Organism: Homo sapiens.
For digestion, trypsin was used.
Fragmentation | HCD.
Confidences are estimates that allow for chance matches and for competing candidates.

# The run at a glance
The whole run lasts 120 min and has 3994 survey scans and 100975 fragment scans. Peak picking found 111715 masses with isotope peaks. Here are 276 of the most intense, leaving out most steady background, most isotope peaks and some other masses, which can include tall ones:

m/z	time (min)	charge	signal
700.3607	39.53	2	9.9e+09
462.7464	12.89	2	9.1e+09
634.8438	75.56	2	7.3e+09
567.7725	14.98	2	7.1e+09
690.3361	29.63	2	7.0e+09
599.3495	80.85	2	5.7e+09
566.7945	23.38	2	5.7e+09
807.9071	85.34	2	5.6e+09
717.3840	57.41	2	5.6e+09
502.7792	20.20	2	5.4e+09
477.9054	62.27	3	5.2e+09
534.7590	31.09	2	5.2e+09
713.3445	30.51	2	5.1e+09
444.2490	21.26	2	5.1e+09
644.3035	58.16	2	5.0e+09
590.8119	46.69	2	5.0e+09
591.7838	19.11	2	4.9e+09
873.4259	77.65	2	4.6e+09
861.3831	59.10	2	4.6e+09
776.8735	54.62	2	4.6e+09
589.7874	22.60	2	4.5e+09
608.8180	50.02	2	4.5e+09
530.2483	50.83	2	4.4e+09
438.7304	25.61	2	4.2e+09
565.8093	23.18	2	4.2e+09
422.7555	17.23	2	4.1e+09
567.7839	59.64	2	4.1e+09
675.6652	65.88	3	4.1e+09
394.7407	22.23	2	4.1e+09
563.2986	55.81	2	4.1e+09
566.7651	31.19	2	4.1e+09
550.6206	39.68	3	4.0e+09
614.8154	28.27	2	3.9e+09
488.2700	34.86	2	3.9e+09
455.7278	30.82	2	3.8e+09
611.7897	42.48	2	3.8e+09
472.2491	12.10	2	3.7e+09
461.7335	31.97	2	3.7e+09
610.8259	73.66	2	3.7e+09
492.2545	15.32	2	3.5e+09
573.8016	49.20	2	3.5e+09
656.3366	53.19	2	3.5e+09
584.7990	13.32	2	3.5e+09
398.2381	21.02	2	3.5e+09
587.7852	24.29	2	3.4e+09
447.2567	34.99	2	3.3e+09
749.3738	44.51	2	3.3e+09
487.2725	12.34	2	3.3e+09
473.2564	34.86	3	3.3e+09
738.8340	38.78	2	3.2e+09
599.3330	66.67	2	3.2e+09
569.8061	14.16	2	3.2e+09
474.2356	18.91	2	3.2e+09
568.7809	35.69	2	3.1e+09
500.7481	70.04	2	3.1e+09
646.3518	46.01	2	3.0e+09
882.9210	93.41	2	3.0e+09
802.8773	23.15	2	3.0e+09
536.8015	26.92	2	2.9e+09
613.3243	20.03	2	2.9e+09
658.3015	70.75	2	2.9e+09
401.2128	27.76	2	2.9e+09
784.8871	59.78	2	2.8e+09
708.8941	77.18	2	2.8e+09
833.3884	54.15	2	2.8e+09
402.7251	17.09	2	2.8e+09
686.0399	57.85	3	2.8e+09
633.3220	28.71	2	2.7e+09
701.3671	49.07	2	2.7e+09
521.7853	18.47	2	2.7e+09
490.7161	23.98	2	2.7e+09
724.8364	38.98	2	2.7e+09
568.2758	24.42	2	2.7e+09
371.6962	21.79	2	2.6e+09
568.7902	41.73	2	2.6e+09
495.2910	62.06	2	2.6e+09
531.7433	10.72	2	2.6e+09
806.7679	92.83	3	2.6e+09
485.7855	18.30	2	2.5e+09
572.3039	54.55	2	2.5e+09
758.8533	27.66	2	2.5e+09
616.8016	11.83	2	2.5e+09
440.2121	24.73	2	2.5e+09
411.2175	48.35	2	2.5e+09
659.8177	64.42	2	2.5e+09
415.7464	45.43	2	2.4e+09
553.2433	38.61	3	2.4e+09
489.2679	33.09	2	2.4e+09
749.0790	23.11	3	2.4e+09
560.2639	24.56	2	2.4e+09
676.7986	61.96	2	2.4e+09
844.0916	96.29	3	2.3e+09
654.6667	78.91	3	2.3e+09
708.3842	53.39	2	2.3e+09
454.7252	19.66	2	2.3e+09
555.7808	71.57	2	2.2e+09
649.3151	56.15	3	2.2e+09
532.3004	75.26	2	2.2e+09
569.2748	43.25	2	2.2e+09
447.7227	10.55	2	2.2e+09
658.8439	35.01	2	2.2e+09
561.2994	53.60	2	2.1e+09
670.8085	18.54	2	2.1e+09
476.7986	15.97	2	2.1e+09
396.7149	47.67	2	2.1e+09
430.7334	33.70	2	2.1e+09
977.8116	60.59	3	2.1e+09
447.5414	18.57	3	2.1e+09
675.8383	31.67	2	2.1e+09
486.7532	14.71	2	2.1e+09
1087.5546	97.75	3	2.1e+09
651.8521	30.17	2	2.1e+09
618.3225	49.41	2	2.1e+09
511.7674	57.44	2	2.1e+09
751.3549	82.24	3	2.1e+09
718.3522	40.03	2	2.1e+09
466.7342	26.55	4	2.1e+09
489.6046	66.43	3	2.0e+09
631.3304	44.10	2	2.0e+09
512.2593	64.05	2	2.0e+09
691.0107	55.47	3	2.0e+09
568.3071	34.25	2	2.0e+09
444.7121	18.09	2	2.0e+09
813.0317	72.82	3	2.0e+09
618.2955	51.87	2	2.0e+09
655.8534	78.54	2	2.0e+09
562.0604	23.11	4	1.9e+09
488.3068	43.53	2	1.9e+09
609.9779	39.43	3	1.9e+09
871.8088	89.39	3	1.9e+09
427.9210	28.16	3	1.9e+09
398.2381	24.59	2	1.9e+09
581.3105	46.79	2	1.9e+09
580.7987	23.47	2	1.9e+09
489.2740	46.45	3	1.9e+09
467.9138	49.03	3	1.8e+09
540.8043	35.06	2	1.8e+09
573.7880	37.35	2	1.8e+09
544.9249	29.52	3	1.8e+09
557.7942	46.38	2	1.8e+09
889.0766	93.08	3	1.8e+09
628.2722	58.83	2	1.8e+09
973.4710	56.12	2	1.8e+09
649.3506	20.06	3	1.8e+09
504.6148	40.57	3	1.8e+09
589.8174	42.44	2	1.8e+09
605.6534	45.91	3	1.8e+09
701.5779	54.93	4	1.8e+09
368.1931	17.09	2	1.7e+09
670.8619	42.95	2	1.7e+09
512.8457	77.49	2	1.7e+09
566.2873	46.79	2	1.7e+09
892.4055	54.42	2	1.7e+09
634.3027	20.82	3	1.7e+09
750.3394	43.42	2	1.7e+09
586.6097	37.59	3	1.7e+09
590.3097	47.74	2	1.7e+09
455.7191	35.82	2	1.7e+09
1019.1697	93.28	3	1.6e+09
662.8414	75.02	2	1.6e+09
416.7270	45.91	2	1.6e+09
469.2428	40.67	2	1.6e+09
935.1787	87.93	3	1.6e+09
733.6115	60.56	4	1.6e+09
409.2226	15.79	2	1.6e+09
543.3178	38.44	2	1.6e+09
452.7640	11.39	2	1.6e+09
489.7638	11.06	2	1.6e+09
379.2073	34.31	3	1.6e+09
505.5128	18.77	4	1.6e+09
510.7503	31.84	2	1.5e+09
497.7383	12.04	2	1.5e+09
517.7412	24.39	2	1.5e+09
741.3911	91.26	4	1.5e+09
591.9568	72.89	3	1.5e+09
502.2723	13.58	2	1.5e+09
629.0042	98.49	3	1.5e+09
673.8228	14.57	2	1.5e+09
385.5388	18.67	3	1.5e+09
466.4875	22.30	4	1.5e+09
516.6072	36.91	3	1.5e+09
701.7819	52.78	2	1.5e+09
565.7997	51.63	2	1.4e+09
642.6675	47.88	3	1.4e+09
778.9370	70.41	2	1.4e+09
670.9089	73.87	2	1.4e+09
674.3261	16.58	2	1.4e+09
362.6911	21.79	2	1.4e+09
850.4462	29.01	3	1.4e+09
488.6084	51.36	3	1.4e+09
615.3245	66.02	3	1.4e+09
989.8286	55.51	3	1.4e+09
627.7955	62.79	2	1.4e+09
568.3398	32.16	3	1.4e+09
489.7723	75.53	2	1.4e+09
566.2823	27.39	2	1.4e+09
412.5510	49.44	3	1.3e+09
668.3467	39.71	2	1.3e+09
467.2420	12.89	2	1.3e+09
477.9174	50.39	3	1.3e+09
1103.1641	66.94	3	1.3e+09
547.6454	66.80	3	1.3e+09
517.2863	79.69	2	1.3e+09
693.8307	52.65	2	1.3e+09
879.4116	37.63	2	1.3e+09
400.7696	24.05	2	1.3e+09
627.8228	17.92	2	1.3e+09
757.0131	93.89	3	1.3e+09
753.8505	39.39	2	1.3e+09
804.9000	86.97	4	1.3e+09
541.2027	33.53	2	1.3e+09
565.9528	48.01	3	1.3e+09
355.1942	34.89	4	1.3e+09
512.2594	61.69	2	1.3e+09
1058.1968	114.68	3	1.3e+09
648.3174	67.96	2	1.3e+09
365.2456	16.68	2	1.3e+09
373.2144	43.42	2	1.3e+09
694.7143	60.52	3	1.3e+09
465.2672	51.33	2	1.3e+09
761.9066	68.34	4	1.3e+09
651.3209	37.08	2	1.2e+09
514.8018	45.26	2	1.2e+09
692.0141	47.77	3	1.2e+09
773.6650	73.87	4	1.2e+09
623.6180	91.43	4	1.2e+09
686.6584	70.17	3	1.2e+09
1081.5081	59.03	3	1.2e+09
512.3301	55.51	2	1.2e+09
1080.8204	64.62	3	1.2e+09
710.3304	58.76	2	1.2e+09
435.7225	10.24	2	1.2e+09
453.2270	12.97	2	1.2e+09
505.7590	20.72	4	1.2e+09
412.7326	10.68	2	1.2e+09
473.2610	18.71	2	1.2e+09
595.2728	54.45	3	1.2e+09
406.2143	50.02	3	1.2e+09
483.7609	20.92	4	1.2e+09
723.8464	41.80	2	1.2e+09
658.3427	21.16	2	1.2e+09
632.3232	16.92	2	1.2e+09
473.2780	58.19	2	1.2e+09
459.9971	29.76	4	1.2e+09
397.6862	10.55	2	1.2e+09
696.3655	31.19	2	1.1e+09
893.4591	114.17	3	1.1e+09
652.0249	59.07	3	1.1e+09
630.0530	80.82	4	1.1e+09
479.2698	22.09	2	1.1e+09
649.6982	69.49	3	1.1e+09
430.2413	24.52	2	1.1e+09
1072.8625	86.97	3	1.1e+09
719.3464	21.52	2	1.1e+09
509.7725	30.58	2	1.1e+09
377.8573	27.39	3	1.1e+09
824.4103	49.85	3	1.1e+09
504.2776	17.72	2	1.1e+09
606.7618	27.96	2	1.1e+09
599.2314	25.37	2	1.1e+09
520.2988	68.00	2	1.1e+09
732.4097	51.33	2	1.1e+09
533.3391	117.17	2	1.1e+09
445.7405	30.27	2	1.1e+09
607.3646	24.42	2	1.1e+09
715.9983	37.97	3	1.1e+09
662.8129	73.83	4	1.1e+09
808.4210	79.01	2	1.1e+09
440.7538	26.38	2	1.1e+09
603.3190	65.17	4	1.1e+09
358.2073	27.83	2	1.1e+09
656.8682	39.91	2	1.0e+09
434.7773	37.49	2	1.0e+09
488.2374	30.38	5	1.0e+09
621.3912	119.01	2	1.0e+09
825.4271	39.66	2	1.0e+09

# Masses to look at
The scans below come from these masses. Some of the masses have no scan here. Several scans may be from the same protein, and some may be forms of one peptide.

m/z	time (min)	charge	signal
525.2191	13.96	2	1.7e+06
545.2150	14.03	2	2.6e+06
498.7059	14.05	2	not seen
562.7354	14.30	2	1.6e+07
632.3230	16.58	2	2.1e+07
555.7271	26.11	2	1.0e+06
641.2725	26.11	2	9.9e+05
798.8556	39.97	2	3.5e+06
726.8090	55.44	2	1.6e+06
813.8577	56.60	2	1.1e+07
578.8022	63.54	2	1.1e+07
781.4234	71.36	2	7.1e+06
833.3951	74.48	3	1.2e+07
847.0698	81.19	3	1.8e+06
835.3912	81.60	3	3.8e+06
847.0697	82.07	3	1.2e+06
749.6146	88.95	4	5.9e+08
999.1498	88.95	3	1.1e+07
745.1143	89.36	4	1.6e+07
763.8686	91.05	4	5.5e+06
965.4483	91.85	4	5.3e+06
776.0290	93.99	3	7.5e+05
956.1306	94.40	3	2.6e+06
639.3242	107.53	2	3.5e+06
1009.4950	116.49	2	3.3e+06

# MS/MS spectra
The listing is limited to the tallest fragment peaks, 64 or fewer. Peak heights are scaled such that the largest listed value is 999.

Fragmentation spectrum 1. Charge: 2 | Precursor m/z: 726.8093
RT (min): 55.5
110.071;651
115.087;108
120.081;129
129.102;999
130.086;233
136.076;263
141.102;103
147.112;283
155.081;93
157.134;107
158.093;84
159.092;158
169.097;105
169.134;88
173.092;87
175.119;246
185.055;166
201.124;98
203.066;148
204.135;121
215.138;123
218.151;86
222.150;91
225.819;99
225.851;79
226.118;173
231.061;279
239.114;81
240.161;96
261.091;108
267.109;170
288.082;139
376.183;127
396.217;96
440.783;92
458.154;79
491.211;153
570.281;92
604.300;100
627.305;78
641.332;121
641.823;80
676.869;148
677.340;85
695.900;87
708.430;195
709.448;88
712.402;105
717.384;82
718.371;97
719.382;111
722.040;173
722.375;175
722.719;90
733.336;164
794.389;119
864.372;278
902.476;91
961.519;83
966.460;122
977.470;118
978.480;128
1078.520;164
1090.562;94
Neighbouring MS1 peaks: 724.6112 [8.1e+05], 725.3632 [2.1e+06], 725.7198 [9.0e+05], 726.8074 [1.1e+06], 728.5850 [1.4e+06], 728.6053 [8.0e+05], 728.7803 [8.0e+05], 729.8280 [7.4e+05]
Candidates, best first: {"DDGSTLMEIDGD(cam)K": 0.70}
Protein: Actin-like protein 6A (ACTL6A, O96019), if the peptide is right
Interpreted peaks: 147.11 (y1+) | 376.18 (y3+) | 491.21 (y4+) | 604.30 (y5+) | 733.34 (y6+) | 864.37 (y7+) | 977.47 (y8+) | 1078.52 (y9+) | 231.06 (b2+) | 288.08 (b3+) | 129.10 (y1-H2O+) | 130.09 (y1-NH3+) | 458.15 (b5-H2O+) | 203.07 (a2+) | 978.48 (y8+ iso1)

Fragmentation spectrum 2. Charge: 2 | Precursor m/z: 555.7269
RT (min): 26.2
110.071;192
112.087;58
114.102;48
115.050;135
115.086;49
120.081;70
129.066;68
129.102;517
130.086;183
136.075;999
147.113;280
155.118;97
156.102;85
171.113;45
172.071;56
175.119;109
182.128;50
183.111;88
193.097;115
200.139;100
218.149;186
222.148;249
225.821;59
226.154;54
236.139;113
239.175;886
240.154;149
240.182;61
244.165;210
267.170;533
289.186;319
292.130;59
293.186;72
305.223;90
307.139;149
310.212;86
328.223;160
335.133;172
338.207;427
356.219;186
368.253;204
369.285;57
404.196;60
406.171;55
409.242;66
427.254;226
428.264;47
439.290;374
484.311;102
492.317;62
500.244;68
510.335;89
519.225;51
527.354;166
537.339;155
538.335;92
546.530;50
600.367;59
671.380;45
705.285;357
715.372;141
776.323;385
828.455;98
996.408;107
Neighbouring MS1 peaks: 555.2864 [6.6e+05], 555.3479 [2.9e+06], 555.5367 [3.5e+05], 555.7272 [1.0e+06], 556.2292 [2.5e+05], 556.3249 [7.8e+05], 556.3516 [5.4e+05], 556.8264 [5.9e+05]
Candidates, best first: {"(carb)-AGYAGEDC(cam)PK": 0.90}
Protein: Actin-like protein 6A (ACTL6A, O96019) (or a close relative)
Interpreted peaks: 147.11 (y1+) | 244.17 (y2+) | 404.20 (y3+) | 519.23 (y4+) | 705.29 (y6+) | 776.32 (y7+) | 996.41 (y9+) | 115.05 (b1+) | 172.07 (b2+) | 335.13 (b3+) | 406.17 (b4+) | 129.10 (y1-H2O+) | 130.09 (y1-NH3+) | 226.15 (y2-H2O+) | 307.14 (a3+) | 292.13 (int. GYA) | 136.08 (Imm-Y)

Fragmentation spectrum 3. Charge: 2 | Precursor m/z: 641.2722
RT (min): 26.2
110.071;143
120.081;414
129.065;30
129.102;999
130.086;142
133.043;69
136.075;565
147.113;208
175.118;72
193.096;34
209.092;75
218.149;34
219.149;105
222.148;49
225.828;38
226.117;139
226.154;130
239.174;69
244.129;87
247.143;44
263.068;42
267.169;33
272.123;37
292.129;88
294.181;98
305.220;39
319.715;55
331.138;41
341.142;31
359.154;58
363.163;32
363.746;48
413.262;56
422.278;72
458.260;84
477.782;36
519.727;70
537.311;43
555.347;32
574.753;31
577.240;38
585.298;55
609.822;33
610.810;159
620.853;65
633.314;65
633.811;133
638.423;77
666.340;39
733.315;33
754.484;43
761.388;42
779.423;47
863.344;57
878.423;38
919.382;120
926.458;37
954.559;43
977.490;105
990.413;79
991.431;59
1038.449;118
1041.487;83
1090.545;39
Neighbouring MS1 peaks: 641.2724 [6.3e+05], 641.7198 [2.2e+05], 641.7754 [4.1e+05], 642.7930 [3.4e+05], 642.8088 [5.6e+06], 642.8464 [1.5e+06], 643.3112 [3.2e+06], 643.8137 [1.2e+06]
Candidates, best first: {"AGYAGEDC(cam)PKVD": 0.75}
Protein: Actin-like protein 6A (ACTL6A, O96019), if the peptide is right
Interpreted peaks: 458.26 (y4+) | 733.32 (y6+) | 919.38 (y8+) | 990.41 (y9+) | 577.24 (y10++) | 129.07 (b2+) | 292.13 (b3+) | 363.16 (b4+) | 574.75 (b11++) | 133.04 (Imm-C(cam)) | 136.08 (Imm-Y)

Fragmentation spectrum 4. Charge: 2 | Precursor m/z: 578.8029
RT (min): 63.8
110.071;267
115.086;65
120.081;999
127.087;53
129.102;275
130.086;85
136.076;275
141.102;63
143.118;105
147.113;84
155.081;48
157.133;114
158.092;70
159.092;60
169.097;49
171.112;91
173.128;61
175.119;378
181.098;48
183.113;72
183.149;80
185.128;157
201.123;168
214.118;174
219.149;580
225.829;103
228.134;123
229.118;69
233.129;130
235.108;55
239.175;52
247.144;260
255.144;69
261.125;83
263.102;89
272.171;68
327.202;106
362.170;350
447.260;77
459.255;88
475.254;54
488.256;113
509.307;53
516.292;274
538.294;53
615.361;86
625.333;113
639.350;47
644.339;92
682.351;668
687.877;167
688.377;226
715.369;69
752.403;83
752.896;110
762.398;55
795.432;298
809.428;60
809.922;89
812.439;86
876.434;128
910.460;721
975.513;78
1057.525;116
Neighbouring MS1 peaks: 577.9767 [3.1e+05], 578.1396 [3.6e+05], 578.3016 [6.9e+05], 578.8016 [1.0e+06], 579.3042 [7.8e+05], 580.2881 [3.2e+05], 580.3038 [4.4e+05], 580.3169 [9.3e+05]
Candidates, best first: {"VFDIGSYTVR": 0.99}
Protein: Actin-like protein 6A (ACTL6A, O96019)
Interpreted peaks: 175.12 (y1+) | 538.29 (y4+) | 625.33 (y5+) | 682.35 (y6+) | 795.43 (y7+) | 910.46 (y8+) | 1057.53 (y9+) | 247.14 (b2+) | 362.17 (b3+) | 475.25 (b4+) | 158.09 (y1-NH3+) | 219.15 (a2+) | 447.26 (a4+) | 143.12 (int. IG-CO) | 171.11 (int. IG) | 173.13 (int. TV-CO) | 183.11 (int. TV-H2O) | 201.12 (int. TV) | 229.12 (int. DI) | 235.11 (int. FD-CO) | 263.10 (int. FD) | 120.08 (Imm-F) | 136.08 (Imm-Y)

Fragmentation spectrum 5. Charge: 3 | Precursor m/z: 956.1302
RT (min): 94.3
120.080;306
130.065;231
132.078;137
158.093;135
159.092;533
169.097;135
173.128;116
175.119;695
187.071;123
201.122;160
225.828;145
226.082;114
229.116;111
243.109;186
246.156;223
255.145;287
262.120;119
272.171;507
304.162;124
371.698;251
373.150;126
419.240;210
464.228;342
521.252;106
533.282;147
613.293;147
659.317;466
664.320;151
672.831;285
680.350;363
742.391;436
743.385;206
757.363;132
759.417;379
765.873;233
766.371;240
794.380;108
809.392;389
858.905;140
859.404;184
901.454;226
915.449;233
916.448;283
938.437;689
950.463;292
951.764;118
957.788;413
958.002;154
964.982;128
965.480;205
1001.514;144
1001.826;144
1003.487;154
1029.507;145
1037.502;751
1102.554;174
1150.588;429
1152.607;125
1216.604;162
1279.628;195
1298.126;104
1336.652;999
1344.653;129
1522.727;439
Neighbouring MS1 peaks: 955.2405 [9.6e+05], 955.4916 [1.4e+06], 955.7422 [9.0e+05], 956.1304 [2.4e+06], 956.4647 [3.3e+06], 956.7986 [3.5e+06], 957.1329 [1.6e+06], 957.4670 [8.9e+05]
Candidates, best first: no reliable match

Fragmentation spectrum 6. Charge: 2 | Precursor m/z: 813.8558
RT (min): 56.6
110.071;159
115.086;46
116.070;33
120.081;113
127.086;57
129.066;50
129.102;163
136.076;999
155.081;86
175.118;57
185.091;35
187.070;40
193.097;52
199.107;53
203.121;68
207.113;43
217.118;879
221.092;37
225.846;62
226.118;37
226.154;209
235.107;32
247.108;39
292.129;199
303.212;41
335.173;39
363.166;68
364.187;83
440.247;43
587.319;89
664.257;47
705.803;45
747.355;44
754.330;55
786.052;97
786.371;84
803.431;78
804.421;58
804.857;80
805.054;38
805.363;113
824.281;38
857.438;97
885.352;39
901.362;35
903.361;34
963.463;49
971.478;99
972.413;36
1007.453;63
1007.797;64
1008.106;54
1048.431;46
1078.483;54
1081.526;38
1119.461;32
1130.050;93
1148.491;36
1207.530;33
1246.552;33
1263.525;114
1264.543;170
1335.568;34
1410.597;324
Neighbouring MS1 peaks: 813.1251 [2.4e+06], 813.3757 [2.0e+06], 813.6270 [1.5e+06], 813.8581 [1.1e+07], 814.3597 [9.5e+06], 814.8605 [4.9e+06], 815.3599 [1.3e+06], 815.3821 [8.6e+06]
Candidates, best first: {"AGYAGEDC(cam)PKVDFPT": 0.99}
Protein: Actin-like protein 6A (ACTL6A, O96019)
Interpreted peaks: 217.12 (y2+) | 364.19 (y3+) | 803.43 (y7+) | 963.46 (y8+) | 1078.48 (y9+) | 1207.53 (y10+) | 1264.54 (y11+) | 129.07 (b2+) | 292.13 (b3+) | 363.17 (b4+) | 664.26 (b7+) | 824.28 (b8+) | 1148.49 (b11+) | 1263.53 (b12+) | 1410.60 (b13+) | 705.80 (b13++) | 754.33 (b14++) | 199.11 (y2-H2O+) | 1246.55 (y11-H2O+) | 335.17 (a4+) | 804.86 (prec-H2O++) | 187.07 (int. GE) | 193.10 (int. GY-CO) | 207.11 (int. YA-CO) | 221.09 (int. GY) | 226.15 (int. PK) | 235.11 (int. YA) | 440.25 (int. PKVD) | 587.32 (int. PKVDF) | 120.08 (Imm-F) | 136.08 (Imm-Y) | 805.36 (prec-H2O++ iso1)

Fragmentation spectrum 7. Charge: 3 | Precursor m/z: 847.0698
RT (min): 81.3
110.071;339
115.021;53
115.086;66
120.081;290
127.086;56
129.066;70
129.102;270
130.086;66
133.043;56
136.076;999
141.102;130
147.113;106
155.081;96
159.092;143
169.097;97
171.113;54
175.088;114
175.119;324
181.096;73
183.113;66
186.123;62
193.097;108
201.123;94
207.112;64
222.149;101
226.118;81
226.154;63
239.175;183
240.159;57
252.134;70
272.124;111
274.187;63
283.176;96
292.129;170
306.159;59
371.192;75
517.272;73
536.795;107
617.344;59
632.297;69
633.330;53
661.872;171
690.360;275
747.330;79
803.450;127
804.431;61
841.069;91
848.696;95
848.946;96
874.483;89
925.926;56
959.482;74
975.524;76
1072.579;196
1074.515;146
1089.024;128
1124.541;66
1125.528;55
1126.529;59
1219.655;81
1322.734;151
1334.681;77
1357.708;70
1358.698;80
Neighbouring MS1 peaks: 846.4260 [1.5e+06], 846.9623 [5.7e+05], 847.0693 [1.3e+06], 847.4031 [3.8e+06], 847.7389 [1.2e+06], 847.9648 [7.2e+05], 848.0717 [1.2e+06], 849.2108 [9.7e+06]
Candidates, best first: {"AGYAGEDC(cam)PK(cam)VDFPTAIGMVVER": 0.50, "AGYAGE(cam)DC(cam)PKVDFPTAIGMVVER": 0.10, "AGYAGED(cam)C(cam)PKVDFPTAIGMVVER": 0.10}
The peaks do not settle the modification site.
Protein: Actin-like protein 6A (ACTL6A, O96019), if the peptide is right
Interpreted peaks (best match): 175.12 (y1+) | 690.36 (y6+) | 803.45 (y7+) | 874.48 (y8+) | 975.52 (y9+) | 1072.58 (y10+) | 536.80 (y10++) | 1219.66 (y11+) | 1334.68 (y12+) | 1089.02 (y19++) | 1124.54 (y20++) | 129.07 (b2+) | 292.13 (b3+) | 841.07 (prec-H2O+++) | 171.11 (int. IG) | 283.18 (int. PK(cam)) | 120.08 (Imm-F) | 133.04 (Imm-C(cam)) | 136.08 (Imm-Y)

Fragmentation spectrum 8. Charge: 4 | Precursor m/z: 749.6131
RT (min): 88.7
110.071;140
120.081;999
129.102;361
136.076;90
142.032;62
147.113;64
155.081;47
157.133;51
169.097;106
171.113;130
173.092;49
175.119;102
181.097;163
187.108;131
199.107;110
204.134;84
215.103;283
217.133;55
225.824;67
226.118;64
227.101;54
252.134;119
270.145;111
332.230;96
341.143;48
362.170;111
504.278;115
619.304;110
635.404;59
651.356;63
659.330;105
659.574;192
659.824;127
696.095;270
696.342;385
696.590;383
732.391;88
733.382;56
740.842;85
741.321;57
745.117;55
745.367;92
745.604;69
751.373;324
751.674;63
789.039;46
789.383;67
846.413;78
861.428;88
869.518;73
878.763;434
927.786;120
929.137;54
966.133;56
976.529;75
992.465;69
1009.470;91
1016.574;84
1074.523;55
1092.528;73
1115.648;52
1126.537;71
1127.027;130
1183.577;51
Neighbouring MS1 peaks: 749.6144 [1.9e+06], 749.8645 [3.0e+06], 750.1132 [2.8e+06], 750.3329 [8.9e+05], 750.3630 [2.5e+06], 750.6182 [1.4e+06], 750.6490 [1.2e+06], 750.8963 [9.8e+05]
Candidates, best first: {"VDFPTAIGMVVERDDGSTLMEIDGDKGK": 0.99}
Protein: Actin-like protein 6A (ACTL6A, O96019)
Interpreted peaks: 147.11 (y1+) | 204.13 (y2+) | 332.23 (y3+) | 504.28 (y5+) | 619.30 (y6+) | 732.39 (y7+) | 861.43 (y8+) | 992.47 (y9+) | 1126.54 (y21++) | 789.04 (y22+++) | 846.41 (y24+++) | 878.76 (y25+++) | 927.79 (y26+++) | 696.10 (y26++++) | 966.13 (y27+++) | 215.10 (b2+) | 362.17 (b3+) | 129.10 (y1-H2O+) | 187.11 (a2+) | 745.12 (prec-H2O++++) | 745.37 (prec-NH3++++) | 252.13 (int. PTA-H2O) | 270.15 (int. PTA) | 120.08 (Imm-F) | 696.34 (y26++++ iso1) | 696.59 (y26++++ iso2)

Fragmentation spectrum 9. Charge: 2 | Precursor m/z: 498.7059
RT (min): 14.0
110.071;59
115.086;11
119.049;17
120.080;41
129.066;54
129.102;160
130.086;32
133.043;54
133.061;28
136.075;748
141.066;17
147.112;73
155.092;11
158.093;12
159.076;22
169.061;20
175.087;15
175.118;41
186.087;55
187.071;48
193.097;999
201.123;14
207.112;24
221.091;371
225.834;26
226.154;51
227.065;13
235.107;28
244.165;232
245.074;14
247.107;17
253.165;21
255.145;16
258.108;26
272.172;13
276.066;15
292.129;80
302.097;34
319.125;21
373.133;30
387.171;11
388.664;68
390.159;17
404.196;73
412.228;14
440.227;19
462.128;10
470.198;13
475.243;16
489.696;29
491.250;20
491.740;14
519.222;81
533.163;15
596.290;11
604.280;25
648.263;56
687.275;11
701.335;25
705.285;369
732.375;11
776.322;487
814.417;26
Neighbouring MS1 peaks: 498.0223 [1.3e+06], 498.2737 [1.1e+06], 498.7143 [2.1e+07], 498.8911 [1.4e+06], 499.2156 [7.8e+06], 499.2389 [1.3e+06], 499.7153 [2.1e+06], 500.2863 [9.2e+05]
Against scan 2, the neutral mass is about 114.04 Da lighter. Recurring here: scan 2's y1+, y2+, y3+, y4+, y6+ and y7+. Moved by the same mass: that scan's b3+ to 221.09 (b2+ here), b4+ to 292.13 (b3+ here).
Candidates, best first: {"GYAGEDC(cam)PK": 0.99}
Protein: Actin-like protein 6A (ACTL6A, O96019) (or a close relative)
Interpreted peaks: 147.11 (y1+) | 244.17 (y2+) | 404.20 (y3+) | 519.22 (y4+) | 648.26 (y5+) | 705.29 (y6+) | 776.32 (y7+) | 388.66 (y7++) | 470.20 (y8++) | 221.09 (b2+) | 292.13 (b3+) | 129.10 (y1-H2O+) | 130.09 (y1-NH3+) | 226.15 (y2-H2O+) | 387.17 (y3-NH3+) | 687.28 (y6-H2O+) | 193.10 (a2+) | 489.70 (prec-H2O++) | 129.07 (int. AG) | 159.08 (int. GE-CO) | 169.06 (int. GE-H2O) | 187.07 (int. GE) | 207.11 (int. YA-CO) | 227.07 (int. ED-H2O) | 235.11 (int. YA) | 245.07 (int. ED) | 258.11 (int. AGE) | 276.07 (int. DC(cam)) | 302.10 (int. GED) | 373.13 (int. AGED) | 462.13 (int. GEDC(cam)) | 133.04 (Imm-C(cam)) | 136.08 (Imm-Y)

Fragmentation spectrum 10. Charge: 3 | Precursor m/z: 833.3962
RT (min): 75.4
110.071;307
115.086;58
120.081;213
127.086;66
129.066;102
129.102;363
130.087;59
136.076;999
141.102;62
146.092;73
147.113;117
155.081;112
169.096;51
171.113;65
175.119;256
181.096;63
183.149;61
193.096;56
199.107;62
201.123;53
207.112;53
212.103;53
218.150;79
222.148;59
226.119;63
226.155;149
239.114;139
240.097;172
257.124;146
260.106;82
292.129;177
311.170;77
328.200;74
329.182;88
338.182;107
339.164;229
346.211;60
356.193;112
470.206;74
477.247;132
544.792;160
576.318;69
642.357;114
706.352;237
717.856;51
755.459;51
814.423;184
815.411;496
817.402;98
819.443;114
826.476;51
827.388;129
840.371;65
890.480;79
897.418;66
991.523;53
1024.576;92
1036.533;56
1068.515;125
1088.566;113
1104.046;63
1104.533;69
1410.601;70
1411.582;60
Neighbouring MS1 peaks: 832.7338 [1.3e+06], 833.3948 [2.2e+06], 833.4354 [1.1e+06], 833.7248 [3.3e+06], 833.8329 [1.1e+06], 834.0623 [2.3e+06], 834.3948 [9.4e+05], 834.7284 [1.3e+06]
Compared with scan 6, the neutral mass is about 871.47 Da heavier. Recurring here: scan 6's b2+, b3+ and b13+. Moved by the same mass: that scan's y2+ to 1088.57 (y10+ here).
Candidates, best first: {"AGYAGEDC(cam)PKVDFPTAIGM(ox)VVER": 0.90}
Protein: Actin-like protein 6A (ACTL6A, O96019)
Interpreted peaks: 175.12 (y1+) | 706.35 (y6+) | 819.44 (y7+) | 890.48 (y8+) | 991.52 (y9+) | 1088.57 (y10+) | 544.79 (y10++) | 1068.52 (y19++) | 129.07 (b2+) | 292.13 (b3+) | 1410.60 (b13+) | 840.37 (b16++) | 642.36 (y6-CH4SO+) | 826.48 (y8-CH4SO+) | 1024.58 (y10-CH4SO+) | 827.39 (prec-H2O+++) | 120.08 (Imm-F) | 136.08 (Imm-Y)

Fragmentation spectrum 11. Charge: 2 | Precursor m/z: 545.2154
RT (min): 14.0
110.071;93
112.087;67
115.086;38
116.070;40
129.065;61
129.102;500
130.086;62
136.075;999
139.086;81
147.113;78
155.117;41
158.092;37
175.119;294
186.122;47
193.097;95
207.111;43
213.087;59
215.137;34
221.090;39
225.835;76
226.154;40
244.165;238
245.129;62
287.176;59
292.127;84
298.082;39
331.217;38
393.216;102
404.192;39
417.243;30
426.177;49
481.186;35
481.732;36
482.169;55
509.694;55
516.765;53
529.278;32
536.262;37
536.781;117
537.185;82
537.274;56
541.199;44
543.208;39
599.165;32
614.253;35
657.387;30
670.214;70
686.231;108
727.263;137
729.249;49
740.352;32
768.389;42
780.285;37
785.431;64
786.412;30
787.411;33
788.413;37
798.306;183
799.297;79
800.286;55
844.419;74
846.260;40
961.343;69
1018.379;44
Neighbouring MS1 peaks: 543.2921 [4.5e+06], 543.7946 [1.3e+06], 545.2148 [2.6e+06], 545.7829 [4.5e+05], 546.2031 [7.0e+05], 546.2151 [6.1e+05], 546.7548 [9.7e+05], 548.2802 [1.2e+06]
Compared with scan 2, this peptide measures about 21.02 Da lighter. The peaks in common include scan 2's y1+, y2+ and y3+.
Candidates, best first: {"AGYAGEDC(cam)PK + a sodium ion in place of a proton (+21.982 Da) (site open)": 0.90}
Protein: Actin-like protein 6A (ACTL6A, O96019) (or a close relative)
Interpreted peaks: 147.11 (y1+) | 244.17 (y2+) | 404.19 (y3+) | 541.20 (y4+) | 727.26 (y6+) | 798.31 (y7+) | 961.34 (y8+) | 481.19 (y8++) | 1018.38 (y9+) | 509.69 (y9++) | 129.07 (b2+) | 292.13 (b3+) | 686.23 (b7+) | 846.26 (b8+) | 129.10 (y1-H2O+) | 130.09 (y1-NH3+) | 226.15 (y2-H2O+) | 780.29 (y7-H2O+) | 193.10 (int. GY-CO) | 221.09 (int. GY) | 136.08 (Imm-Y)

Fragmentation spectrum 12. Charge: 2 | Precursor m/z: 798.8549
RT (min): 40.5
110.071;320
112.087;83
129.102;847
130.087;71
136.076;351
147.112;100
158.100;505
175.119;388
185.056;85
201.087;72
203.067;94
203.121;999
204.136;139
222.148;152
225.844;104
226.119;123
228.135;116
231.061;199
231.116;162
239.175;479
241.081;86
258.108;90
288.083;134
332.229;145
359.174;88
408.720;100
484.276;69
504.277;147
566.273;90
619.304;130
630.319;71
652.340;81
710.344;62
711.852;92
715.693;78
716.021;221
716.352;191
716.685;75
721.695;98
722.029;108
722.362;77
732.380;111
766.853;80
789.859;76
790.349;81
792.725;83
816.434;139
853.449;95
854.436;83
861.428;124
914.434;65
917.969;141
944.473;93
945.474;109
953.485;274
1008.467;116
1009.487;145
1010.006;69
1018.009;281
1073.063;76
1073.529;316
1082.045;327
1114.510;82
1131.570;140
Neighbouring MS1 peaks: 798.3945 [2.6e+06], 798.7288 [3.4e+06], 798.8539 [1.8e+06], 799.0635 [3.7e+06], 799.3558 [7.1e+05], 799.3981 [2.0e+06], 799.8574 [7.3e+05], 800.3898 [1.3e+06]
Against scan 8, this peptide measures about 1398.73 Da lighter. The peaks in common include that scan's y1+, y2+, y3+, y5+, y6+, y7+ and y8+.
Candidates, best first: {"DDGSTLM(ox)EIDGDKGK": 0.99}
Protein: Actin-like protein 6A (ACTL6A, O96019)
Interpreted peaks: 147.11 (y1+) | 204.14 (y2+) | 332.23 (y3+) | 504.28 (y5+) | 619.30 (y6+) | 732.38 (y7+) | 861.43 (y8+) | 1008.47 (y9+) | 231.06 (b2+) | 288.08 (b3+) | 129.10 (y1-H2O+) | 130.09 (y1-NH3+) | 944.47 (y9-CH4SO+) | 203.07 (a2+) | 766.85 (prec-CH4SO++) | 790.35 (prec-NH3++) | 945.47 (y9-CH4SO+ iso1)

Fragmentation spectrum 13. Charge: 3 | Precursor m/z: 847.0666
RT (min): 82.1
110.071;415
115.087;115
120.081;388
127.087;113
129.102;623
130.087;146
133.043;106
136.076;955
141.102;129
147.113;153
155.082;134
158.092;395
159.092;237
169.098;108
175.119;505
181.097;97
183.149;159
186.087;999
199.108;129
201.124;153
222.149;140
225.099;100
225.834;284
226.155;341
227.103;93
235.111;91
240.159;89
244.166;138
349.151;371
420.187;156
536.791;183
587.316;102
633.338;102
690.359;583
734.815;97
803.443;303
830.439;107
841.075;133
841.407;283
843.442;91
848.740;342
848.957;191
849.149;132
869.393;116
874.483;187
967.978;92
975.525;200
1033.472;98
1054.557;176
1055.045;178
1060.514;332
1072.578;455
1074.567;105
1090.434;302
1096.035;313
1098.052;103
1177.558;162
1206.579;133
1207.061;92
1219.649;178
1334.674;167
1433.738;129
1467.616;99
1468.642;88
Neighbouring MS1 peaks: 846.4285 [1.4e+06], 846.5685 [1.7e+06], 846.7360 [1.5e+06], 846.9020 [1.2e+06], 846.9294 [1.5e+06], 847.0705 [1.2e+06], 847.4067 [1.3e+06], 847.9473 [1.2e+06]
Candidates, best first: {"(cam)-AGYAGEDC(cam)PKVDFPTAIGMVVER": 0.75}
Protein: Actin-like protein 6A (ACTL6A, O96019), if the peptide is right
Interpreted peaks: 175.12 (y1+) | 633.34 (y5+) | 690.36 (y6+) | 803.44 (y7+) | 874.48 (y8+) | 975.53 (y9+) | 1072.58 (y10+) | 536.79 (y10++) | 1219.65 (y11+) | 1334.67 (y12+) | 1433.74 (y13+) | 1060.51 (y19++) | 1096.04 (y20++) | 1177.56 (y21++) | 186.09 (b2+) | 349.15 (b3+) | 420.19 (b4+) | 1467.62 (b13+) | 158.09 (a2+) | 181.10 (int. PT-H2O) | 199.11 (int. PT) | 226.16 (int. PK) | 587.32 (int. PKVDF) | 120.08 (Imm-F) | 133.04 (Imm-C(cam)) | 136.08 (Imm-Y)

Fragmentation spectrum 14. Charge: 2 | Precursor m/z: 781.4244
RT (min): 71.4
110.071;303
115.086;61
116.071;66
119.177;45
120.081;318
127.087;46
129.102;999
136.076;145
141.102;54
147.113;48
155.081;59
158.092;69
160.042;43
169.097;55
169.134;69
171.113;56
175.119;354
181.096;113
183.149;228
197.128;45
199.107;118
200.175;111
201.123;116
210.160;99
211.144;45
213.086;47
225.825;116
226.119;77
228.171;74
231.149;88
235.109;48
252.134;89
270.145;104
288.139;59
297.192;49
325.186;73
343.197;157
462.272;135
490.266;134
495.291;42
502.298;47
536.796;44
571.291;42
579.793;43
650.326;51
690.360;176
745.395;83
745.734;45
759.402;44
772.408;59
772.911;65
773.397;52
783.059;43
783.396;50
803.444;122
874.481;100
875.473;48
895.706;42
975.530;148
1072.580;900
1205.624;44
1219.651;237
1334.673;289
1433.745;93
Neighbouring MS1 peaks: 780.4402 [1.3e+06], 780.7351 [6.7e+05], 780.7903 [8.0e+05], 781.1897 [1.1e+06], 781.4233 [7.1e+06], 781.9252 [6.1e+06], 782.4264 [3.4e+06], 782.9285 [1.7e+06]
Candidates, best first: {"KVDFPTAIGMVVER": 0.99}
Protein: Actin-like protein 6A (ACTL6A, O96019)
Interpreted peaks: 175.12 (y1+) | 502.30 (y4+) | 690.36 (y6+) | 803.44 (y7+) | 874.48 (y8+) | 975.53 (y9+) | 1072.58 (y10+) | 536.80 (y10++) | 1219.65 (y11+) | 1334.67 (y12+) | 1433.75 (y13+) | 228.17 (b2+) | 343.20 (b3+) | 490.27 (b4+) | 759.40 (b7+) | 158.09 (y1-NH3+) | 210.16 (b2-H2O+) | 211.14 (b2-NH3+) | 325.19 (b3-H2O+) | 200.18 (a2+) | 462.27 (a4+) | 772.91 (prec-NH3++) | 171.11 (int. IG) | 181.10 (int. PT-H2O) | 199.11 (int. PT) | 252.13 (int. PTA-H2O) | 270.15 (int. PTA) | 288.14 (int. GMV) | 571.29 (int. PTAIGM) | 120.08 (Imm-F)

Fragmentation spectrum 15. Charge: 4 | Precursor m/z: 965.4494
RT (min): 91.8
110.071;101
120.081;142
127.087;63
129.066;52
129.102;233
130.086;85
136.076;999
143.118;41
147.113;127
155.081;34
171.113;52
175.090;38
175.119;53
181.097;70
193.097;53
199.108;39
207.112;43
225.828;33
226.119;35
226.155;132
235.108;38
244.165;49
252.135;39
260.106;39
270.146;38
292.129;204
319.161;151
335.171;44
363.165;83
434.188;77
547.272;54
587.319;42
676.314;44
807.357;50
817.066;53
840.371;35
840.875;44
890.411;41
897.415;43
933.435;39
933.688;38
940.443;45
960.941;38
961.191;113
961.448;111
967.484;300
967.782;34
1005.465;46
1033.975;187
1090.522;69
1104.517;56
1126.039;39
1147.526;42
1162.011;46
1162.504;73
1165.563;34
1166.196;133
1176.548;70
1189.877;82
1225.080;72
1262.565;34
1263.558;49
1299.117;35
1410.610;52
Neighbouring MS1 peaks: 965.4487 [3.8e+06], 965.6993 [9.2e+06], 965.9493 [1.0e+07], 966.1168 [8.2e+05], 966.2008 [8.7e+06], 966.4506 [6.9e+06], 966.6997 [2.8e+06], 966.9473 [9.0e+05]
Compared with scan 6, the neutral mass is about 2232.07 Da heavier. Recurring here: scan 6's b2+, b3+, b4+ and b13+.
Candidates, best first: {"AGYAGEDC(cam)PKVDFPTAIGMVVERDDGSTLMEIDGDK": 0.90}
Protein: Actin-like protein 6A (ACTL6A, O96019)
Interpreted peaks: 147.11 (y1+) | 319.16 (y3+) | 434.19 (y4+) | 547.27 (y5+) | 676.31 (y6+) | 807.36 (y7+) | 840.88 (y15++) | 890.41 (y16++) | 1005.47 (y18++) | 1033.98 (y19++) | 1090.52 (y20++) | 1126.04 (y21++) | 1176.55 (y22++) | 1225.08 (y23++) | 817.07 (y23+++) | 1166.20 (y32+++) | 1189.88 (y33+++) | 933.44 (y34++++) | 129.07 (b2+) | 292.13 (b3+) | 363.17 (b4+) | 1410.61 (b13+) | 840.37 (b16++) | 129.10 (y1-H2O+) | 130.09 (y1-NH3+) | 1147.53 (y11-H2O+) | 1262.57 (y12-H2O+) | 1263.56 (y12-NH3+) | 335.17 (a4+) | 960.94 (prec-H2O++++) | 961.19 (prec-NH3++++) | 143.12 (int. IG-CO) | 171.11 (int. IG) | 181.10 (int. PT-H2O) | 199.11 (int. PT) | 207.11 (int. YA-CO) | 226.16 (int. PK) | 235.11 (int. YA) | 252.14 (int. PTA-H2O) | 270.15 (int. PTA) | 587.32 (int. PKVDF) | 120.08 (Imm-F) | 136.08 (Imm-Y) | 933.69 (y34++++ iso1) | 961.45 (prec-NH3++++ iso1)

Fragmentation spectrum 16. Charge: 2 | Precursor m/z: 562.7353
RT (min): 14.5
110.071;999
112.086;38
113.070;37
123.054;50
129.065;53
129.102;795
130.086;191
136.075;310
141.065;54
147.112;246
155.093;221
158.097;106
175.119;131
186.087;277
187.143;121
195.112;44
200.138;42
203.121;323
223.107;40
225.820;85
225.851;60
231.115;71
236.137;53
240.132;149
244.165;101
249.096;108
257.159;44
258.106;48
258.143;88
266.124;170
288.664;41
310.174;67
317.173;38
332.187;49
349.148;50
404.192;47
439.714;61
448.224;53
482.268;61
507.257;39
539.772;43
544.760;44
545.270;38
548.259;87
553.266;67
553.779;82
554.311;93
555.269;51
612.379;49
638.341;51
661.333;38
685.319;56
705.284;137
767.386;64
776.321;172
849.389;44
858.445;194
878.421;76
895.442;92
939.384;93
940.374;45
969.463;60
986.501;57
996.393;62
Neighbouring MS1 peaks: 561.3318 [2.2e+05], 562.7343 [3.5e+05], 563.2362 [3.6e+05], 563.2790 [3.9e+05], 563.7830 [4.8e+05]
Against scan 2, the neutral mass is about 14.02 Da heavier. Shared peaks include scan 2's y1+, y2+, y3+, y6+, y7+ and y9+. Moved by the same mass: scan 2's b1+ to 129.07, b2+ to 186.09, b3+ to 349.15.
Candidates, best first: {"(cam)-AGYAGEDC(cam)PK": 0.85}
Protein: Actin-like protein 6A (ACTL6A, O96019) (or a close relative)
Interpreted peaks: 147.11 (y1+) | 244.17 (y2+) | 404.19 (y3+) | 705.28 (y6+) | 776.32 (y7+) | 939.38 (y8+) | 996.39 (y9+) | 129.07 (b1+) | 186.09 (b2+) | 349.15 (b3+) | 129.10 (y1-H2O+) | 130.09 (y1-NH3+) | 258.11 (int. AGE) | 136.08 (Imm-Y)

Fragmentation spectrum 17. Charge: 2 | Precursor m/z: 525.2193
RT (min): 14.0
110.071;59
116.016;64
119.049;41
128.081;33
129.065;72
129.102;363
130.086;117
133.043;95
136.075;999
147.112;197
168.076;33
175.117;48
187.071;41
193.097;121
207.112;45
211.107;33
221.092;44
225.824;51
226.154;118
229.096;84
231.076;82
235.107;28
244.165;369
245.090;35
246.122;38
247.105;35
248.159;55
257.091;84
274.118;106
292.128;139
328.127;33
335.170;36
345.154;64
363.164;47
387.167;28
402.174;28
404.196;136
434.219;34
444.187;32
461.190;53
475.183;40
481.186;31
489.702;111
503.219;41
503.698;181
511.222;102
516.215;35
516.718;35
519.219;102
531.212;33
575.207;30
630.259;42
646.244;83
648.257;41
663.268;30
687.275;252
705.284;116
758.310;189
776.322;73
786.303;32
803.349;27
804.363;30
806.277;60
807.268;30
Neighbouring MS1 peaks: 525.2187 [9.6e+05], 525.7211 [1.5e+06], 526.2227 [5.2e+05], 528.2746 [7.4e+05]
Against scan 16, the neutral mass is about 75.03 Da lighter. Shared peaks include scan 16's y1+, y2+ and y3+. Shifted by that mass: that scan's y6+ to 630.26 (y5+ here).
Candidates, best first: {"AGYAGE(-h2o)DC(cam)PK": 0.75}
Protein: Actin-like protein 6A (ACTL6A, O96019) (or a close relative), if the peptide is right
Interpreted peaks: 147.11 (y1+) | 244.17 (y2+) | 404.20 (y3+) | 519.22 (y4+) | 630.26 (y5+) | 687.28 (y6+) | 758.31 (y7+) | 461.19 (y8++) | 489.70 (y9++) | 129.07 (b2+) | 292.13 (b3+) | 363.16 (b4+) | 531.21 (b6+) | 646.24 (b7+) | 806.28 (b8+) | 129.10 (y1-H2O+) | 130.09 (y1-NH3+) | 226.15 (y2-H2O+) | 387.17 (y3-NH3+) | 481.19 (y9-NH3++) | 274.12 (b3-H2O+) | 345.15 (b4-H2O+) | 402.17 (b5-H2O+) | 335.17 (a4+) | 516.22 (prec-H2O++) | 193.10 (int. GY-CO) | 207.11 (int. YA-CO) | 221.09 (int. GY) | 235.11 (int. YA) | 133.04 (Imm-C(cam)) | 136.08 (Imm-Y) | 516.72 (prec-H2O++ iso1)

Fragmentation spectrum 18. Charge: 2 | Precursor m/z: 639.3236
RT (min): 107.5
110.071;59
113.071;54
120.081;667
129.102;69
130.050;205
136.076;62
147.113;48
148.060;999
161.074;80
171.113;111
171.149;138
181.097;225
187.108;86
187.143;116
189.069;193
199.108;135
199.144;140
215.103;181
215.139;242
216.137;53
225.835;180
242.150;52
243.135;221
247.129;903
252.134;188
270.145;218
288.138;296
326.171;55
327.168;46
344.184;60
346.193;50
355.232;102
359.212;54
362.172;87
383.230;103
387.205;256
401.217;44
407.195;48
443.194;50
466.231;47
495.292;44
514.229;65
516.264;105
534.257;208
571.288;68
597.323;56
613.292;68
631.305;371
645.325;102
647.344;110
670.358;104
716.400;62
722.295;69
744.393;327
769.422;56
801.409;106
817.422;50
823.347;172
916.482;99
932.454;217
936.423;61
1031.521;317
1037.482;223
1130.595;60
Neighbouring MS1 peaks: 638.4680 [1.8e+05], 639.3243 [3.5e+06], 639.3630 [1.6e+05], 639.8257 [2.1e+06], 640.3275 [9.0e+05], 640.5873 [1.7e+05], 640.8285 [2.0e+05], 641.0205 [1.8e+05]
Candidates, best first: {"VDFPTAIGMVVE": 0.99}
Protein: Actin-like protein 6A (ACTL6A, O96019)
Interpreted peaks: 148.06 (y1+) | 247.13 (y2+) | 346.19 (y3+) | 534.26 (y5+) | 647.34 (y6+) | 916.48 (y9+) | 215.10 (b2+) | 362.17 (b3+) | 631.31 (b6+) | 744.39 (b7+) | 801.41 (b8+) | 932.45 (b9+) | 1031.52 (b10+) | 1130.60 (b11+) | 130.05 (y1-H2O+) | 613.29 (b6-H2O+) | 187.11 (a2+) | 716.40 (a7+) | 161.07 (int. GM-CO) | 171.11 (int. IG) | 171.15 (int. VV-CO) | 181.10 (int. PT-H2O) | 189.07 (int. GM) | 199.11 (int. PT) | 199.14 (int. VV) | 242.15 (int. AIG) | 252.13 (int. PTA-H2O) | 270.15 (int. PTA) | 288.14 (int. GMV) | 383.23 (int. PTAI) | 387.21 (int. GMVV) | 571.29 (int. PTAIGM) | 120.08 (Imm-F)

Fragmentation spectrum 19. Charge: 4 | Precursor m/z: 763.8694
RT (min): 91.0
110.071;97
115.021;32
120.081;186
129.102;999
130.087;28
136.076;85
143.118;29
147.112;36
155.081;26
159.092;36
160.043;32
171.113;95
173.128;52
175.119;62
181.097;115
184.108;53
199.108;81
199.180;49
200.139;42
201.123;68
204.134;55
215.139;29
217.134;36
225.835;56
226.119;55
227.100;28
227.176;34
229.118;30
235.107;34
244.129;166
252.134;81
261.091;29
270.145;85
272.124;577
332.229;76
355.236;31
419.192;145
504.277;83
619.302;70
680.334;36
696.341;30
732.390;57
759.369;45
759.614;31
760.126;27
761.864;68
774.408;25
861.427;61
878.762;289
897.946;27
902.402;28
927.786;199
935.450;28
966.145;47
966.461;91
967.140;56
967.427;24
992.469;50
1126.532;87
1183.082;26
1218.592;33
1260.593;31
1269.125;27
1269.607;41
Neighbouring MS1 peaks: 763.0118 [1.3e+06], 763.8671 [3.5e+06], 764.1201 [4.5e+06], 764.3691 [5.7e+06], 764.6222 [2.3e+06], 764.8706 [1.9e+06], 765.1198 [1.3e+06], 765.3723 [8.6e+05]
Compared with scan 8, the neutral mass is about 57.03 Da heavier. Recurring here: that scan's y5+, y6+, y7+, y8+, y9+, y21++, y25+++ and y26+++. Shifted by that mass: scan 8's b2+ to 272.12, b3+ to 419.19.
Candidates, best first: {"(cam)-VDFPTAIGMVVERDDGSTLMEIDGDKGK": 0.65, "VD(cam)FPTAIGMVVERDDGSTLMEIDGDKGK": 0.10}
The peaks do not settle the modification site.
Protein: Actin-like protein 6A (ACTL6A, O96019), if the peptide is right
Interpreted peaks (best match): 147.11 (y1+) | 204.13 (y2+) | 332.23 (y3+) | 504.28 (y5+) | 619.30 (y6+) | 732.39 (y7+) | 861.43 (y8+) | 992.47 (y9+) | 1126.53 (y21++) | 1183.08 (y22++) | 1218.59 (y23++) | 1269.13 (y24++) | 878.76 (y25+++) | 927.79 (y26+++) | 272.12 (b2+) | 419.19 (b3+) | 130.09 (y1-NH3+) | 1260.59 (y24-NH3++) | 129.10 (a1+) | 244.13 (a2+) | 759.37 (prec-H2O++++) | 759.61 (prec-NH3++++) | 143.12 (int. IG-CO) | 171.11 (int. IG) | 181.10 (int. PT-H2O) | 199.11 (int. PT) | 201.12 (int. VE-CO) | 215.14 (int. TL) | 229.12 (int. VE) | 252.13 (int. PTA-H2O) | 261.09 (int. ME) | 270.15 (int. PTA) | 120.08 (Imm-F)

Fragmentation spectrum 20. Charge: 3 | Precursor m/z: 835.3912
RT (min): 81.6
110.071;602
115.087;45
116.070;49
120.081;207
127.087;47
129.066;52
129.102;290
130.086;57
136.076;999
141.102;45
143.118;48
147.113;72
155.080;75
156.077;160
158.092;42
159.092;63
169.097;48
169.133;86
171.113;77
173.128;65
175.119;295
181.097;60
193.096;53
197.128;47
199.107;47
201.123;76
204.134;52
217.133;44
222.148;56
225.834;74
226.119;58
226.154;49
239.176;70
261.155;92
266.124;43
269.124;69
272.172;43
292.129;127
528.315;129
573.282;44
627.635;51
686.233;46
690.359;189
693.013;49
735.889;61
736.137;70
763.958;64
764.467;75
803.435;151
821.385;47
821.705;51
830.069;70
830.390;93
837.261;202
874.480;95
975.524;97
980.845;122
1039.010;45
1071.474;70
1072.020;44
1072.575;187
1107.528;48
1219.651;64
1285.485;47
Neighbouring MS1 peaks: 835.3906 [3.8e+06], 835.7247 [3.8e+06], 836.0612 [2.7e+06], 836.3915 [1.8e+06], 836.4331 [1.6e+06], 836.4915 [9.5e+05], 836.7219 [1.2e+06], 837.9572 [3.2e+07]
Candidates, best first: {"AGYAGEDC(cam)PKVDFPTAIGMVVER plus a sodium ion in place of a proton (+21.982 Da), site not determined": 0.40}
Protein: Actin-like protein 6A (ACTL6A, O96019), if the peptide is right
Interpreted peaks: 175.12 (y1+) | 690.36 (y6+) | 803.44 (y7+) | 874.48 (y8+) | 975.52 (y9+) | 1072.58 (y10+) | 1219.65 (y11+) | 129.07 (b2+) | 292.13 (b3+) | 686.23 (b7+) | 158.09 (y1-NH3+) | 120.08 (Imm-F) | 136.08 (Imm-Y)

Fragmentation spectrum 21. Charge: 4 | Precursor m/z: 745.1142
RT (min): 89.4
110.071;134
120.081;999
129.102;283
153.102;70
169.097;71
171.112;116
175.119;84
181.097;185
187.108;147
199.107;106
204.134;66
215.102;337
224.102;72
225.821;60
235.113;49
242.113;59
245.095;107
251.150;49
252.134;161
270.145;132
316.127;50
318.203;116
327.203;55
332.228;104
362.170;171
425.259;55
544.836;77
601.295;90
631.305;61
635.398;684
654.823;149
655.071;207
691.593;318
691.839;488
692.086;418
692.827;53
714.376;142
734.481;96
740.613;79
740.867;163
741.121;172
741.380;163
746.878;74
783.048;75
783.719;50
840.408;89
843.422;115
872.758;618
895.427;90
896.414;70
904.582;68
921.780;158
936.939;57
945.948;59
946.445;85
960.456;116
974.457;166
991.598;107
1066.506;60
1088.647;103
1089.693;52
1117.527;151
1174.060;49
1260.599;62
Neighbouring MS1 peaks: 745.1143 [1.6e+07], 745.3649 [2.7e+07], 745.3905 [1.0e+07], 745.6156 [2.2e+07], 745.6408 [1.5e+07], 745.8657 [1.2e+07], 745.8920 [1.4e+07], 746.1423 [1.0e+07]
Candidates, best first: {"VDFPTAIGMVVERDDGSTLMEID(-h2o)GDKGK": 0.20, "VDFPTAIGMVVERDDGSTLMEIDGD(-h2o)KGK": 0.20}
The peaks do not settle the modification site.
Protein: Actin-like protein 6A (ACTL6A, O96019), if the peptide is right
Interpreted peaks (best match): 204.13 (y2+) | 332.23 (y3+) | 601.30 (y6+) | 714.38 (y7+) | 843.42 (y8+) | 974.46 (y9+) | 1117.53 (y21++) | 1174.06 (y22++) | 783.05 (y22+++) | 840.41 (y24+++) | 872.76 (y25+++) | 654.82 (y25++++) | 921.78 (y26+++) | 215.10 (b2+) | 362.17 (b3+) | 631.31 (b6+) | 895.43 (b17++) | 945.95 (b18++) | 129.10 (y1-H2O+) | 936.94 (b18-H2O++) | 187.11 (a2+) | 740.61 (prec-H2O++++) | 171.11 (int. IG) | 181.10 (int. PT-H2O) | 199.11 (int. PT) | 252.13 (int. PTA-H2O) | 270.15 (int. PTA) | 120.08 (Imm-F) | 655.07 (y25++++ iso1) | 740.87 (prec-H2O++++ iso1) | 741.12 (prec-H2O++++ iso2) | 946.45 (b18++ iso1)

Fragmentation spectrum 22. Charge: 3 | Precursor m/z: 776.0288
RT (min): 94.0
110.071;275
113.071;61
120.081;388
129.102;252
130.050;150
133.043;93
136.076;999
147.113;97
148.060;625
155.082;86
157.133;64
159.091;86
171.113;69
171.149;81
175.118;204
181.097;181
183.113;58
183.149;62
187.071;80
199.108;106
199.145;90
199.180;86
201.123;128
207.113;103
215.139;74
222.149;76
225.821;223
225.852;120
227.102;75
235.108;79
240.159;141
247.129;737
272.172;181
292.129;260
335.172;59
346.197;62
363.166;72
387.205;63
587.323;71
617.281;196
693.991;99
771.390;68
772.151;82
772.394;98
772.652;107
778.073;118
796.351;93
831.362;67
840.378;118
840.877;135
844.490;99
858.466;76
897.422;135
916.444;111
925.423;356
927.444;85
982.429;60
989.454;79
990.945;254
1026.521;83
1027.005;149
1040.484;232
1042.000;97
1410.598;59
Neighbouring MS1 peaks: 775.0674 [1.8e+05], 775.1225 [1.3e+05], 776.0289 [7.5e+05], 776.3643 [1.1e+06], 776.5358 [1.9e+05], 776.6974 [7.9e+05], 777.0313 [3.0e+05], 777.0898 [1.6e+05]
Relative to scan 6, this peptide measures about 699.37 Da heavier. The peaks in common include that scan's b3+, b4+ and b13+.
Candidates, best first: {"AGYAGEDC(cam)PKVDFPTAIGMVVE": 0.90}
Protein: Actin-like protein 6A (ACTL6A, O96019)
Interpreted peaks: 148.06 (y1+) | 247.13 (y2+) | 346.20 (y3+) | 292.13 (b3+) | 363.17 (b4+) | 1410.60 (b13+) | 840.38 (b16++) | 925.42 (b18++) | 990.95 (b19++) | 1040.48 (b20++) | 130.05 (y1-H2O+) | 831.36 (b16-H2O++) | 982.43 (b19-NH3++) | 335.17 (a4+) | 171.11 (int. IG) | 171.15 (int. VV-CO) | 181.10 (int. PT-H2O) | 187.07 (int. GE) | 199.11 (int. PT) | 199.15 (int. VV) | 207.11 (int. YA-CO) | 235.11 (int. YA) | 387.21 (int. GMVV) | 120.08 (Imm-F) | 133.04 (Imm-C(cam)) | 136.08 (Imm-Y) | 840.88 (b16++ iso1)

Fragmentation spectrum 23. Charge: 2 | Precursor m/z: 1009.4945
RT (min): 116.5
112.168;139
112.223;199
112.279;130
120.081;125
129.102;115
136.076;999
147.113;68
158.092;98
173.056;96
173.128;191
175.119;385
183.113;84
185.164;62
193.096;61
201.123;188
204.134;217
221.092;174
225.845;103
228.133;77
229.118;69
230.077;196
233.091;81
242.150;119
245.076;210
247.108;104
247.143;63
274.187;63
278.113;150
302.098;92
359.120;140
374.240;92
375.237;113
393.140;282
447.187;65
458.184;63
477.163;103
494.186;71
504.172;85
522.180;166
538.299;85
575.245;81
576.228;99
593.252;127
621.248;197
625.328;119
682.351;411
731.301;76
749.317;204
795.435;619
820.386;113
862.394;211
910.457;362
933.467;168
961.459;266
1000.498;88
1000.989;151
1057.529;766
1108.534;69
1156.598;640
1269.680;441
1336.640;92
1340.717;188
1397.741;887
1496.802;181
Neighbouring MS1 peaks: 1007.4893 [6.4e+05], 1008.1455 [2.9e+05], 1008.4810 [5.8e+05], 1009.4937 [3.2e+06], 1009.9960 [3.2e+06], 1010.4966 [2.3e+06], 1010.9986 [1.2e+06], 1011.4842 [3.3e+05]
Against scan 4, this peptide measures about 861.38 Da heavier. The peaks in common include that scan's y1+, y4+, y5+, y6+, y7+, y8+ and y9+. Moved by the same mass: that scan's b2+ to 1108.53 (b11+ here), b4+ to 1336.64 (b13+ here).
Candidates, best first: {"YGGDEVGALVFDIGSYTVR": 0.99}
Protein: Actin-like protein 6A (ACTL6A, O96019)
Interpreted peaks: 175.12 (y1+) | 274.19 (y2+) | 375.24 (y3+) | 538.30 (y4+) | 625.33 (y5+) | 682.35 (y6+) | 795.44 (y7+) | 910.46 (y8+) | 1057.53 (y9+) | 1156.60 (y10+) | 1269.68 (y11+) | 1340.72 (y12+) | 1397.74 (y13+) | 1496.80 (y14+) | 221.09 (b2+) | 278.11 (b3+) | 393.14 (b4+) | 522.18 (b5+) | 621.25 (b6+) | 862.39 (b9+) | 961.46 (b10+) | 1108.53 (b11+) | 1336.64 (b13+) | 158.09 (y1-NH3+) | 504.17 (b5-H2O+) | 731.30 (b8-H2O+) | 193.10 (a2+) | 494.19 (a5+) | 593.25 (a6+) | 933.47 (a10+) | 1000.50 (prec-H2O++) | 1000.99 (prec-NH3++) | 173.06 (int. GD) | 173.13 (int. TV-CO) | 183.11 (int. TV-H2O) | 201.12 (int. TV) | 228.13 (int. VGA) | 229.12 (int. EV) | 230.08 (int. GGD) | 242.15 (int. GAL) | 245.08 (int. DE) | 247.14 (int. VF) | 302.10 (int. GDE) | 359.12 (int. GGDE) | 120.08 (Imm-F) | 136.08 (Imm-Y)

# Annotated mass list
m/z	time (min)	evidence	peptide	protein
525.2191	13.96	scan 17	AGYAGE(-h2o)DC(cam)PK (uncertain)	ACTL6A (or a close relative), if the peptide is right
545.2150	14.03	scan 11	AGYAGEDC(cam)PK + a sodium ion in place of a proton (+21.982 Da) (site open)	ACTL6A (or a close relative)
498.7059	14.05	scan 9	GYAGEDC(cam)PK	ACTL6A (or a close relative)
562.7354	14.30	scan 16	(cam)-AGYAGEDC(cam)PK	ACTL6A (or a close relative)
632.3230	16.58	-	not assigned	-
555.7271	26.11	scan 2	(carb)-AGYAGEDC(cam)PK	ACTL6A (or a close relative)
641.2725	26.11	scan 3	AGYAGEDC(cam)PKVD (uncertain)	ACTL6A, if the peptide is right
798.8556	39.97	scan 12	DDGSTLM(ox)EIDGDKGK	ACTL6A
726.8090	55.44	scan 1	DDGSTLMEIDGD(cam)K (uncertain)	ACTL6A, if the peptide is right
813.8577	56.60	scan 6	AGYAGEDC(cam)PKVDFPT	ACTL6A
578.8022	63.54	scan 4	VFDIGSYTVR	ACTL6A
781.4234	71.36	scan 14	KVDFPTAIGMVVER	ACTL6A
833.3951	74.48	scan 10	AGYAGEDC(cam)PKVDFPTAIGM(ox)VVER	ACTL6A
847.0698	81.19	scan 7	AGYAGEDC(cam)PK(cam)VDFPTAIGMVVER (uncertain)	ACTL6A, if the peptide is right
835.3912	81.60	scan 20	AGYAGEDC(cam)PKVDFPTAIGMVVER plus a sodium ion in place of a proton (+21.982 Da), site not determined (only a guess)	ACTL6A, if the peptide is right
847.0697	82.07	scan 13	(cam)-AGYAGEDC(cam)PKVDFPTAIGMVVER (uncertain)	ACTL6A, if the peptide is right
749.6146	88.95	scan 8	VDFPTAIGMVVERDDGSTLMEIDGDKGK	ACTL6A
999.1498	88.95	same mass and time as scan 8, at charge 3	VDFPTAIGMVVERDDGSTLMEIDGDKGK	ACTL6A
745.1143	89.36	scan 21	VDFPTAIGMVVERDDGSTLMEID(-h2o)GDKGK (only a guess)	ACTL6A, if the peptide is right
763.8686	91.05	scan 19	(cam)-VDFPTAIGMVVERDDGSTLMEIDGDKGK (uncertain)	ACTL6A, if the peptide is right
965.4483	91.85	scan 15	AGYAGEDC(cam)PKVDFPTAIGMVVERDDGSTLMEIDGDK	ACTL6A
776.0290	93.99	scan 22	AGYAGEDC(cam)PKVDFPTAIGMVVE	ACTL6A
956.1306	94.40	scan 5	not assigned	-
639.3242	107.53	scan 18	VDFPTAIGMVVE	ACTL6A
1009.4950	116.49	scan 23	YGGDEVGALVFDIGSYTVR	ACTL6A

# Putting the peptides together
- Scans 2, 4, 6, 8, 9, 10, 11, 12, 14, 15, 16, 18, 22 and 23: 12 peptides of Actin-like protein 6A (ACTL6A, O96019). These scans cover residues 6-62 of its 429 residues. 2 of the peptides could also come from a close relative. Scans 1, 3, 7, 13, 17, 19, 20 and 21 may belong here too.